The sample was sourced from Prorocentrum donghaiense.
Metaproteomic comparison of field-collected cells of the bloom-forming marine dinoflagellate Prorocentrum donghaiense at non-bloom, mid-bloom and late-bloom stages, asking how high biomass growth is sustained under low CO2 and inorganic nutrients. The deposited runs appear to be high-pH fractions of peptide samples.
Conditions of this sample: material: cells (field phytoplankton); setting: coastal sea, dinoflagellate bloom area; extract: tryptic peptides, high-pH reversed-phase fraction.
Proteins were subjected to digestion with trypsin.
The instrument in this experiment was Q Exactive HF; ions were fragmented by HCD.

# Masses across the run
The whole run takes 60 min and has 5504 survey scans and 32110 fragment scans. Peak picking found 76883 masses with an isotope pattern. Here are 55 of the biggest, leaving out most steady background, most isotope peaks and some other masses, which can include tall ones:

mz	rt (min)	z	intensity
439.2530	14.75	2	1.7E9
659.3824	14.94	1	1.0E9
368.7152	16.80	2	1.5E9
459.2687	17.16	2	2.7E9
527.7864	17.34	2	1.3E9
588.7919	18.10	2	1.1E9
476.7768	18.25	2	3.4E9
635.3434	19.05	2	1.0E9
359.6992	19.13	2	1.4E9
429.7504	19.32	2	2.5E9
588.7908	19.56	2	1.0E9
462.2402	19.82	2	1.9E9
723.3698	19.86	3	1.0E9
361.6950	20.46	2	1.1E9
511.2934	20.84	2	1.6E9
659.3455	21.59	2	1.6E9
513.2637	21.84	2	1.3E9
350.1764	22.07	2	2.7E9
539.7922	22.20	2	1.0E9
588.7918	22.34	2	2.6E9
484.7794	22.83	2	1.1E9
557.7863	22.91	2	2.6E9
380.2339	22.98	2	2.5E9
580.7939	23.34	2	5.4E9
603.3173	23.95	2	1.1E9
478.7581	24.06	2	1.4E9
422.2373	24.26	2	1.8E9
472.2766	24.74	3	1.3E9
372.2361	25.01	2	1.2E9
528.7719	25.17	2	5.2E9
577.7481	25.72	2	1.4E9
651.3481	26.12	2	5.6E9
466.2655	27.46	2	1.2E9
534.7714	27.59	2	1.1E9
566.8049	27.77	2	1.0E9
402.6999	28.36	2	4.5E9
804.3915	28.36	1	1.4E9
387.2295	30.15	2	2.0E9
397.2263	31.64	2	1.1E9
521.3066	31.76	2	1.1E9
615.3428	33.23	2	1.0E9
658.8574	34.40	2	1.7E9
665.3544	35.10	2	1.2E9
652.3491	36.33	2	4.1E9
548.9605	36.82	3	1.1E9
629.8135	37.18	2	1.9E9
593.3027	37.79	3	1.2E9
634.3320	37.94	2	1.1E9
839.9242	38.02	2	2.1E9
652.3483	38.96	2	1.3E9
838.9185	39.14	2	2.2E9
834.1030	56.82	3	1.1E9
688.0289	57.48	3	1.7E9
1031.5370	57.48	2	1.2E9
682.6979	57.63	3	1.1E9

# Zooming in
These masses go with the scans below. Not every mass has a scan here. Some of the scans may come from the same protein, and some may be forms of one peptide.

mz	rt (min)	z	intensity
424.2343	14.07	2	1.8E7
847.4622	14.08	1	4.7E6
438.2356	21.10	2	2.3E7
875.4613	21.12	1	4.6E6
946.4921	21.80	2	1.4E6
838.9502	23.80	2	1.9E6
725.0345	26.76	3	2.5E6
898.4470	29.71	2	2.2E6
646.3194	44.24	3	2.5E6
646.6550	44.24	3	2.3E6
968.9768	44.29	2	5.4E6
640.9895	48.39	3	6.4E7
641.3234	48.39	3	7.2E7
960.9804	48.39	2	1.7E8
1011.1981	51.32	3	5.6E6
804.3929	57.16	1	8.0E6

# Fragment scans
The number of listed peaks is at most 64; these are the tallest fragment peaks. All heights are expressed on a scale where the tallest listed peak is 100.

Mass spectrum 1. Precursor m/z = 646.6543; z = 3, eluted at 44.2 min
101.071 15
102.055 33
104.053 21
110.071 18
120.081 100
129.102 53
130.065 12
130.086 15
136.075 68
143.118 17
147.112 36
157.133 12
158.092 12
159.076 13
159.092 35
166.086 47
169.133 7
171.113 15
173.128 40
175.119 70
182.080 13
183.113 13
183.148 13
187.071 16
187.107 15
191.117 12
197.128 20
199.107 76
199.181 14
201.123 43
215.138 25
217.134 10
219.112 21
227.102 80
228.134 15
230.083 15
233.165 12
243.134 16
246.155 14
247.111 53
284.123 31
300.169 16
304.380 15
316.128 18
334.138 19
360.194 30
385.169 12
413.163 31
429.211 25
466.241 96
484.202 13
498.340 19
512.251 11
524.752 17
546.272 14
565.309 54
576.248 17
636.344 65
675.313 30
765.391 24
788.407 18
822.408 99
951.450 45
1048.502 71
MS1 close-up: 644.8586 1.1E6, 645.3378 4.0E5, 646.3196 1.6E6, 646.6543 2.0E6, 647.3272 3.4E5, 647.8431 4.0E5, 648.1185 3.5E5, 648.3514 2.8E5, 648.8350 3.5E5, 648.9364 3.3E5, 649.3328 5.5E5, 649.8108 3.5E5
Candidates:
1. VM[+15.9949]IWELTPEGEAVGYAR with an M+1 precursor (99%)
From: Guanine nucleotide-binding protein subunit beta-like protein (PCOR1329_LOCUS7488, A0ABN9Q397, Prorocentrum cordatum)
Identified fragments: 822.408 y8 | 466.241 y4 | 227.102 PE internal | 199.107 TP internal | 1048.502 y10 | 175.119 y1 | 136.075 immonium Y | 636.344 y6 | 565.309 y5 | 247.111 b2 | 951.450 y9 | 159.092 immonium W | 102.055 immonium E | 284.123 PEG internal | 413.163 PEGE internal | 360.194 b3 | 675.313 b5 | 215.138 LT internal | 429.211 IWE internal | 765.391 y7 | 104.053 immonium M | 197.128 LT-H2O internal | 316.128 WE internal | 524.752 y10^2 | 143.118 AV-CO internal | 576.248 M[+15.9949]IWE internal | 300.169 IW internal | 243.134 EL internal | 187.071 EG internal | 171.113 AV internal | 228.134 AVG internal | 246.155 y2 | 546.272 b4 | 484.202 PEGEA internal | 159.076 EG-CO internal | 183.113 b2-CH4SO | 385.169 TPEG internal | 158.092 y1-NH3

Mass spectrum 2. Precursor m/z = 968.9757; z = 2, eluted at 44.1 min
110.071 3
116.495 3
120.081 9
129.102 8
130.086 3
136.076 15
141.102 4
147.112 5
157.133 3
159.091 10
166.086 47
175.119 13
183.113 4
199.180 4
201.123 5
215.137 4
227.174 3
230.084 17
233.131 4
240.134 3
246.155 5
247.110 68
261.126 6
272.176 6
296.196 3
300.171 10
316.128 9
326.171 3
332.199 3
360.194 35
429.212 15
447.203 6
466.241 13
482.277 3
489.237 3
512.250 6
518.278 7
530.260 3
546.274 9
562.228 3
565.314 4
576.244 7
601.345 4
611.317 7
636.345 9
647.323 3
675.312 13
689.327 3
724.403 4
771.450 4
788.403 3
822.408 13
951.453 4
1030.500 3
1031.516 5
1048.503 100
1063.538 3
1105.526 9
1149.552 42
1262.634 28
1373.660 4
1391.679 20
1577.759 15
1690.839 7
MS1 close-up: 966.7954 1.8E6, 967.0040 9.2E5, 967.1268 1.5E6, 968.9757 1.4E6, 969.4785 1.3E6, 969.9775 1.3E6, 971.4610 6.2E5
Candidates:
1. VM[+15.9949]IWELTPEGEAVGYAR (99%)
From: Guanine nucleotide-binding protein subunit beta-like protein (PCOR1329_LOCUS7488, A0ABN9Q397, Prorocentrum cordatum)
Identified fragments: 1048.503 y10 | 247.110 b2 | 1149.552 y11 | 360.194 b3 | 1262.634 y12 | 1391.679 y13 | 136.076 immonium Y | 1577.759 y14 | 429.212 IWE internal | 175.119 y1 | 675.312 b5 | 822.408 y8 | 466.241 y4 | 300.171 IW internal | 159.091 immonium W | 316.128 WE internal | 546.274 b4 | 636.345 y6 | 576.244 M[+15.9949]IWE internal | 1690.839 y15 | 518.278 a4 | 611.317 b5-CH4SO | 272.176 IW-CO internal | 447.203 M[+15.9949]IW internal | 261.126 M[+15.9949]I internal | 246.155 y2 | 724.403 b6-CH4SO | 233.131 M[+15.9949]I-CO internal | 1373.660 y13-H2O | 951.453 y9 | 215.137 LT internal | 183.113 b2-CH4SO | 565.314 y5 | 296.196 b3-CH4SO | 482.277 b4-CH4SO | 647.323 a5 | 1030.500 y10-H2O | 788.403 b6 | 530.260 WELT internal | 332.199 a3

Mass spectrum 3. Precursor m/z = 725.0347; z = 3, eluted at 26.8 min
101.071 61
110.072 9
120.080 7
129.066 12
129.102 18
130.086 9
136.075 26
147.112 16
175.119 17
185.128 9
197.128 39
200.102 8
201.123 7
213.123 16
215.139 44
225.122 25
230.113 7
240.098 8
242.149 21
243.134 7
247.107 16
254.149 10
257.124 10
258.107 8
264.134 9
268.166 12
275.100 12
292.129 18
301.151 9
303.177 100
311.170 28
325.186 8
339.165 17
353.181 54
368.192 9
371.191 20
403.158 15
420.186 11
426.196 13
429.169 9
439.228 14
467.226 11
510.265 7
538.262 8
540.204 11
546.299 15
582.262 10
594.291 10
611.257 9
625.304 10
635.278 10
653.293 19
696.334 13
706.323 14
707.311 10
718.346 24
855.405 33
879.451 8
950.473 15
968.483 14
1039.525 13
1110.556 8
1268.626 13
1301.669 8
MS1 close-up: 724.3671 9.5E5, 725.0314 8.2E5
Candidates:
1. ELQYQQLSAAAIHGDKDQR with an M+2 precursor (98%)
From: RNA helicase (PCOR1329_LOCUS36032, A0ABN9T6G5, Prorocentrum cordatum)
Identified fragments: 303.177 y2 | 101.071 immonium Q | 353.181 b3-H2O | 215.139 a2 | 855.405 y7 | 136.075 immonium Y | 225.122 b2-H2O | 718.346 y6 | 242.149 LQ internal | 371.191 b3 | 292.129 QY internal | 175.119 y1 | 546.299 y4 | 950.473 y8-H2O | 968.483 y8 | 1039.525 y9 | 1268.626 y12 | 420.186 QYQ internal | 257.124 QQ internal | 185.128 AI internal | 301.151 GDK internal | 110.072 immonium H | 264.134 QY-CO internal | 1110.556 y10 | 230.113 SAA internal | 243.134 b2 | 201.123 LS internal

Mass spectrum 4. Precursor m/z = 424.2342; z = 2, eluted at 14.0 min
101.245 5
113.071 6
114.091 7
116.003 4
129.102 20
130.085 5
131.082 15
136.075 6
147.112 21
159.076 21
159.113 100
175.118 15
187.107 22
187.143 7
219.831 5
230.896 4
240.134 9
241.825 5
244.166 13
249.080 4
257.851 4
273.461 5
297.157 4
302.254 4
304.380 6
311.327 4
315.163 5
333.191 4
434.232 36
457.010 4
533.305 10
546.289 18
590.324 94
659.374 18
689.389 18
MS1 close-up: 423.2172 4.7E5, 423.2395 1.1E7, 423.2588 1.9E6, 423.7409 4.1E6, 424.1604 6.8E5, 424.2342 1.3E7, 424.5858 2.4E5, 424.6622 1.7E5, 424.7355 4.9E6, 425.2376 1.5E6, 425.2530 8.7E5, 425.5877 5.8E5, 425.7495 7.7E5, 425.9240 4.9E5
Candidates:
1. ASVGVTTGR (95%)
From: SAP domain-containing protein (PCOR1329_LOCUS47747, A0ABN9UDY6, Prorocentrum cordatum)
Identified fragments: 159.113 SV-CO internal | 590.324 y6 | 434.232 y4 | 187.107 SV internal | 159.076 b2 | 689.389 y7 | 131.082 a2 | 175.118 y1 | 533.305 y5 | 240.134 b3-H2O | 315.163 b4 | 333.191 y3 | 297.157 b4-H2O

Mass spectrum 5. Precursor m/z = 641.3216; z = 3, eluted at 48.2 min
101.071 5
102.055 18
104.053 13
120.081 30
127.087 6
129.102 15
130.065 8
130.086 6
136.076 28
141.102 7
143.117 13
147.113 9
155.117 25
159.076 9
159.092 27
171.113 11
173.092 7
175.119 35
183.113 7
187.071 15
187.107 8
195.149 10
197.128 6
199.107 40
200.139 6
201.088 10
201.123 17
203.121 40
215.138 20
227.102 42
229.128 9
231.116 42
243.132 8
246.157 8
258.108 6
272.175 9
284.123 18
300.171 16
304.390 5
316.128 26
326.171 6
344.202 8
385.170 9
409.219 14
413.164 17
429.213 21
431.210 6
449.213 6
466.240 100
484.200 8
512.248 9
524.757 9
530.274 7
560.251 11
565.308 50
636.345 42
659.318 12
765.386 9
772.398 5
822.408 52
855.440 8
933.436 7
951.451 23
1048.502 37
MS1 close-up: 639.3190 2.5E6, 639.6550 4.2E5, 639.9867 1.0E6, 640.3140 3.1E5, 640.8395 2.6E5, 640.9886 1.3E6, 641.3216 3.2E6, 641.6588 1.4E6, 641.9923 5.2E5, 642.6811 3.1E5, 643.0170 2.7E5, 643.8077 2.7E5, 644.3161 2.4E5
Candidates:
1. VMIWELTPEGEAVGYAR with an M+1 precursor (99%)
From: Guanine nucleotide-binding protein subunit beta-like protein (PCOR1329_LOCUS7488, A0ABN9Q397, Prorocentrum cordatum)
Identified fragments: 466.240 y4 | 822.408 y8 | 565.308 y5 | 231.116 b2 | 636.345 y6 | 227.102 PE internal | 203.121 a2 | 199.107 TP internal | 1048.502 y10 | 175.119 y1 | 136.076 immonium Y | 159.092 immonium W | 316.128 WE internal | 951.451 y9 | 429.213 IWE internal | 215.138 LT internal | 102.055 immonium E | 284.123 PEG internal | 413.164 PEGE internal | 300.171 IW internal | 187.071 EG internal | 409.219 y3 | 104.053 immonium M | 143.117 AV-CO internal | 659.318 b5 | 171.113 AV internal | 560.251 MIWE internal | 201.088 EA internal | 159.076 EG-CO internal | 385.170 TPEG internal | 229.128 y2-NH3 | 765.386 y7 | 524.757 y10^2 | 272.175 IW-CO internal | 344.202 b3 | 484.200 PEGEA internal | 246.157 y2 | 243.132 EL internal | 855.440 b7-H2O | 173.092 EA-CO internal | 530.274 b4 | 933.436 y9-H2O | 431.210 MIW internal | 449.213 y4-NH3 | 197.128 LT-H2O internal | 258.108 GEA internal | 772.398 b6

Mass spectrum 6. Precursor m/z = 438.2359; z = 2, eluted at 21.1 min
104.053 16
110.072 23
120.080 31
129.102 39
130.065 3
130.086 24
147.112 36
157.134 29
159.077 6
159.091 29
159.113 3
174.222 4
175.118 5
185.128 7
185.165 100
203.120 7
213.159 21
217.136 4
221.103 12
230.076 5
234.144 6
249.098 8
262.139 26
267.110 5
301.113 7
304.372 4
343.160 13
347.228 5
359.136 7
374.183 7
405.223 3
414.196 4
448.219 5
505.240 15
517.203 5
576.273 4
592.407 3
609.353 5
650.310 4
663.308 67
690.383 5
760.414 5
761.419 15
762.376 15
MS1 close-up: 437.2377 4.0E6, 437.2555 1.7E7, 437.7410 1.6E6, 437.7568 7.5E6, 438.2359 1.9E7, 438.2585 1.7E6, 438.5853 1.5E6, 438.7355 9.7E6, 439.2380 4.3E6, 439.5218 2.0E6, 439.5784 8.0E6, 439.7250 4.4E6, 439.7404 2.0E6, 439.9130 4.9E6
Candidates:
1. IVSAGWDK (99%)
From: Guanine nucleotide-binding protein subunit beta-like protein (PCOR1329_LOCUS7488, A0ABN9Q397, Prorocentrum cordatum)
Identified fragments: 185.165 a2 | 663.308 y6 | 129.102 y1-H2O | 147.112 y1 | 159.091 immonium W | 262.139 y2 | 130.086 y1-NH3 | 213.159 b2 | 762.376 y7 | 505.240 y4 | 359.136 GWD internal | 159.077 SA internal | 448.219 y3 | 576.273 y5

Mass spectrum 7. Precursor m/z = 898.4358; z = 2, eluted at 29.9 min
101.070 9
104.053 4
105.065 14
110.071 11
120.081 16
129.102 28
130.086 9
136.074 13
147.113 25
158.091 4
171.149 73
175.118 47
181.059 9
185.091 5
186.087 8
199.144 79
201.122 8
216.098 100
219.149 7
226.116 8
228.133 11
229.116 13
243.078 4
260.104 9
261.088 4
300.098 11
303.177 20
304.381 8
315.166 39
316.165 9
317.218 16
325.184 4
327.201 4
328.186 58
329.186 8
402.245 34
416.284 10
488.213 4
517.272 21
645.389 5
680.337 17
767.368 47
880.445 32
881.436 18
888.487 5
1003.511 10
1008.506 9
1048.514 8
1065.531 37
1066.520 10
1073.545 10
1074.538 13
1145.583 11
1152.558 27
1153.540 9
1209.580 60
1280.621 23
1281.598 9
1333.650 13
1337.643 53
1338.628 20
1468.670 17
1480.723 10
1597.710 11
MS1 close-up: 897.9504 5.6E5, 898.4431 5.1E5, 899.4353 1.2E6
Candidates:
1. VVEMGAGSGQLSYDVQR (99%)
From: type II protein arginine methyltransferase (PCOR1329_LOCUS36760, A0ABN9T8Y8, Prorocentrum cordatum)
Identified fragments: 216.098 AGS internal | 199.144 b2 | 171.149 a2 | 1209.580 y11 | 328.186 b3 | 1337.643 y13 | 767.368 y6 | 175.118 y1 | 1065.531 y9 | 402.245 y3 | 880.445 y7 | 1152.558 y10 | 1280.621 y12 | 517.272 y4 | 303.177 y2 | 680.337 y5 | 1468.670 y14 | 229.116 VE internal | 136.074 immonium Y | 1597.710 y15 | 228.133 VQ internal | 1008.506 y8 | 260.104 MGA internal | 101.070 immonium Q | 201.122 LS internal | 186.087 GQ internal | 158.091 y1-NH3 | 243.078 EM-H2O internal | 104.053 immonium M | 261.088 EM internal

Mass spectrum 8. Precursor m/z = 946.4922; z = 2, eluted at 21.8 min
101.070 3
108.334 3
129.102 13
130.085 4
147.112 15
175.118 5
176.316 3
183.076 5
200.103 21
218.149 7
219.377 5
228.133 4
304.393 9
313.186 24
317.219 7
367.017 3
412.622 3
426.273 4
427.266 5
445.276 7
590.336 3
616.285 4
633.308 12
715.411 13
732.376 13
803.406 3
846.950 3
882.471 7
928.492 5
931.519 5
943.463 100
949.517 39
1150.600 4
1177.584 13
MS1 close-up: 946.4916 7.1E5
Candidates:
1. AQLLMDRDPHGNVQVAK (98%)
From: Phosphofructokinase domain-containing protein (PCOR1329_LOCUS27608, A0ABN9SB83, Prorocentrum cordatum)
Identified fragments: 943.463 b8 | 949.517 y9 | 313.186 b3 | 200.103 b2 | 147.112 y1 | 1177.584 b10 | 715.411 y7 | 129.102 y1-H2O | 633.308 PHGNVQ internal | 218.149 y2 | 317.219 y3 | 445.276 y4 | 183.076 b2-NH3 | 427.266 y4-H2O | 426.273 b4 | 228.133 VQ internal | 130.085 y1-NH3 | 846.950 y15^2 | 101.070 immonium Q

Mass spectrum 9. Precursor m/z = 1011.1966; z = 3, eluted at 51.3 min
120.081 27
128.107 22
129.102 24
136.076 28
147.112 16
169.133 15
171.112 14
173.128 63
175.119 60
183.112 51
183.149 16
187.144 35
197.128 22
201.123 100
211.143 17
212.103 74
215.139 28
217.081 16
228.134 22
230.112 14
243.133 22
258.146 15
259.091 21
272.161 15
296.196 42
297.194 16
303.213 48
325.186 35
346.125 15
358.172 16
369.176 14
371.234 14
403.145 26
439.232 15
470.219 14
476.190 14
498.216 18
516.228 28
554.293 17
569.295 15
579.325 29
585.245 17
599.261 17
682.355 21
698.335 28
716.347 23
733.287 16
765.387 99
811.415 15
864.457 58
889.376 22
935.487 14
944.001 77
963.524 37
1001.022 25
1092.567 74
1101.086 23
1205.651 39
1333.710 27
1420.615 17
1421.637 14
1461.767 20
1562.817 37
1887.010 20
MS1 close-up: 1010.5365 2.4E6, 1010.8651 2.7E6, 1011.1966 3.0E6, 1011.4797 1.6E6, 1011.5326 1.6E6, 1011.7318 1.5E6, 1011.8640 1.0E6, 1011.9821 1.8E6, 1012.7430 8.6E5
Candidates:
1. VTIGSEELSLNPNITQQIEVVGEFEKR with an M+2 precursor (99%)
From: RNA helicase (PCOR1329_LOCUS36032, A0ABN9T6G5, Prorocentrum cordatum)
Identified fragments: 201.123 b2 | 765.387 y6 | 944.001 y16^2 | 1092.567 y9 | 212.103 NP internal | 173.128 a2 | 175.119 y1 | 864.457 y7 | 183.112 b2-H2O | 303.213 y2 | 296.196 b3-H2O | 1205.651 y10 | 1562.817 y13 | 963.524 y8 | 187.144 TI-CO internal | 325.186 LNP internal | 579.325 y4 | 215.139 TI internal | 698.335 b7-H2O | 1333.710 y11 | 120.081 immonium F | 403.145 GSEE internal | 1001.022 y17^2 | 1101.086 y19^2 | 716.347 b7 | 243.133 EL internal | 228.134 LN internal | 197.128 TI-H2O internal | 259.091 EE internal | 682.355 PNITQQ internal | 1461.767 y12 | 1887.010 y16 | 554.293 PNITQ internal | 217.081 SE internal | 358.172 TQQ internal | 258.146 EK internal | 569.295 b6-H2O | 346.125 SEE internal | 272.161 TIG internal | 439.232 LNPN internal | 811.415 b8-H2O | 230.112 TQ internal | 171.112 IG internal | 935.487 y16-NH3^2

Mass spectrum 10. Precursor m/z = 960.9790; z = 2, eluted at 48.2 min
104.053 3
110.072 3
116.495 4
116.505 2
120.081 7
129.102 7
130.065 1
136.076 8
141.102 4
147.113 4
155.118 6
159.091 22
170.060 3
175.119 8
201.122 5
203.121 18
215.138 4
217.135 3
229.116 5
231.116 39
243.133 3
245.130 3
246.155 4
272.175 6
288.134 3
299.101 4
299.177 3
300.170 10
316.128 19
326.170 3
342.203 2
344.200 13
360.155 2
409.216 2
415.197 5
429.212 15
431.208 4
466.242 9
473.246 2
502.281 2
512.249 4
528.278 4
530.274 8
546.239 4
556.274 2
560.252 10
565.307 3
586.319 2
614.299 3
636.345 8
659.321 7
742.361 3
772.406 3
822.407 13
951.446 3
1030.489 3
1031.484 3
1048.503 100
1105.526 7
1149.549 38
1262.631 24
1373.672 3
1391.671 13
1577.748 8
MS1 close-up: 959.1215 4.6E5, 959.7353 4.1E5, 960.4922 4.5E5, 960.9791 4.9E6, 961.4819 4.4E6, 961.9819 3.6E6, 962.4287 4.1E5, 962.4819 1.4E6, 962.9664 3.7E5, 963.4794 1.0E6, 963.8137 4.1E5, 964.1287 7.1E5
Compared with scan 2, the neutral mass is about 15.99 Da lighter. Shared peaks include scan 2's y6, y8, y9, y10, y11, y12, y13 and y14. Moved by the same mass: that scan's b2 to 231.116, b3 to 344.200, b4 to 530.274, b5 to 659.321, b6 to 772.406.
Candidates:
1. VMIWELTPEGEAVGYAR (99%)
From: Guanine nucleotide-binding protein subunit beta-like protein (PCOR1329_LOCUS7488, A0ABN9Q397, Prorocentrum cordatum)
Identified fragments: 1048.503 y10 | 231.116 b2 | 1149.549 y11 | 1262.631 y12 | 159.091 immonium W | 316.128 WE internal | 203.121 a2 | 429.212 IWE internal | 1391.671 y13 | 822.407 y8 | 344.200 b3 | 560.252 MIWE internal | 300.170 IW internal | 466.242 y4 | 1577.748 y14 | 136.076 immonium Y | 530.274 b4 | 175.119 y1 | 636.345 y6 | 659.321 b5 | 272.175 IW-CO internal | 215.138 LT internal | 246.155 y2 | 431.208 MIW internal | 951.446 y9 | 565.307 y5 | 104.053 immonium M | 245.130 MI internal | 1373.672 y13-H2O | 217.135 MI-CO internal | 288.134 WE-CO internal | 1031.484 y10-NH3 | 1030.489 y10-H2O | 243.133 EL internal | 772.406 b6 | 409.216 y3 | 502.281 a4

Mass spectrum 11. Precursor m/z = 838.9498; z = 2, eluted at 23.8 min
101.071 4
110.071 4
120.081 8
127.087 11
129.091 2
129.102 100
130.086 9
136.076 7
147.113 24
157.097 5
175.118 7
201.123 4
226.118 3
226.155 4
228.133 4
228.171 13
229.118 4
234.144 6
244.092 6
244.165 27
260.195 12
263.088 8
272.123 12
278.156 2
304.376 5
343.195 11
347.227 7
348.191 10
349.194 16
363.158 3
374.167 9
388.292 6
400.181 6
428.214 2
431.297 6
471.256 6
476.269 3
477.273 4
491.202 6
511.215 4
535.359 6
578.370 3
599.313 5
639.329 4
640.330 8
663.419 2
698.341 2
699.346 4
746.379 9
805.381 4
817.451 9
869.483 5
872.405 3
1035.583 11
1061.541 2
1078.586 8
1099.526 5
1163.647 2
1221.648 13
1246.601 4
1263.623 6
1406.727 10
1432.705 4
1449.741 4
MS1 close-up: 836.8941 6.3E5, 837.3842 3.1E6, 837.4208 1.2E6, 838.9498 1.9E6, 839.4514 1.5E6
Candidates:
1. VKDQQGSEVQFK[+43.0058]IK (90%)
From: Ubiquitin-like domain-containing protein (PCOR1329_LOCUS38778, A0ABN9TGX2, Prorocentrum cordatum)
Identified fragments: 129.102 y1-H2O | 147.113 y1 | 228.171 b2 | 260.195 y2 | 343.195 b3 | 130.086 y1-NH3 | 1078.586 y9 | 120.081 immonium F | 471.256 b4 | 431.297 y3 | 599.313 b5 | 1099.526 b10 | 1449.741 y12 | 101.071 immonium Q | 1246.601 b11 | 1432.705 y12-NH3 | 578.370 y4 | 872.405 b8

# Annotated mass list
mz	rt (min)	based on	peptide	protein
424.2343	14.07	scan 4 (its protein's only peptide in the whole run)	ASVGVTTGR	SAP domain-containing protein (A0ABN9UDY6) (rests on one peptide)
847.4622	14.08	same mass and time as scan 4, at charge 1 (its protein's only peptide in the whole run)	ASVGVTTGR	SAP domain-containing protein (A0ABN9UDY6) (rests on one peptide)
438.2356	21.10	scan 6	IVSAGWDK	Guanine nucleotide-binding protein subunit beta-like protein (A0ABN9Q397)
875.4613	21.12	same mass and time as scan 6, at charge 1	IVSAGWDK	Guanine nucleotide-binding protein subunit beta-like protein (A0ABN9Q397)
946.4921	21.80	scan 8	AQLLMDRDPHGNVQVAK	Phosphofructokinase domain-containing protein (A0ABN9SB83)
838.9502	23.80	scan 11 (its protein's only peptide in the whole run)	VKDQQGSEVQFK[+43.0058]IK	Ubiquitin-like domain-containing protein (A0ABN9TGX2) (rests on one peptide)
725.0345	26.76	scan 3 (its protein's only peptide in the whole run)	ELQYQQLSAAAIHGDKDQR with an M+2 precursor	RNA helicase (A0ABN9T6G5) (rests on one peptide)
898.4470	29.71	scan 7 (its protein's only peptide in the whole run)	VVEMGAGSGQLSYDVQR	type II protein arginine methyltransferase (A0ABN9T8Y8) (rests on one peptide)
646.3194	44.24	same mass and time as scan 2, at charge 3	VM[+15.9949]IWELTPEGEAVGYAR	Guanine nucleotide-binding protein subunit beta-like protein (A0ABN9Q397)
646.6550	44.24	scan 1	VM[+15.9949]IWELTPEGEAVGYAR with an M+1 precursor	Guanine nucleotide-binding protein subunit beta-like protein (A0ABN9Q397)
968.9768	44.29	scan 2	VM[+15.9949]IWELTPEGEAVGYAR	Guanine nucleotide-binding protein subunit beta-like protein (A0ABN9Q397)
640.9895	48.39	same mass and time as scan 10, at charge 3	VMIWELTPEGEAVGYAR	Guanine nucleotide-binding protein subunit beta-like protein (A0ABN9Q397)
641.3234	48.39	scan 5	VMIWELTPEGEAVGYAR with an M+1 precursor	Guanine nucleotide-binding protein subunit beta-like protein (A0ABN9Q397)
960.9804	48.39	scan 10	VMIWELTPEGEAVGYAR	Guanine nucleotide-binding protein subunit beta-like protein (A0ABN9Q397)
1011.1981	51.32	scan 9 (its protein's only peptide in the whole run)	VTIGSEELSLNPNITQQIEVVGEFEKR with an M+2 precursor	RNA helicase (A0ABN9T6G5) (rests on one peptide)
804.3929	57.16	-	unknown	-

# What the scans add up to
- Scans 1, 2, 5, 6 and 10: 2 peptides of Guanine nucleotide-binding protein subunit beta-like protein (PCOR1329_LOCUS7488, A0ABN9Q397, Prorocentrum cordatum). These scans cover residues 67-83 and 192-199 of its 339 residues.
- Scans 3 and 9: 2 peptides of RNA helicase (PCOR1329_LOCUS36032, A0ABN9T6G5, Prorocentrum cordatum). These scans cover residues 403-429 and 462-480 of its 586 residues.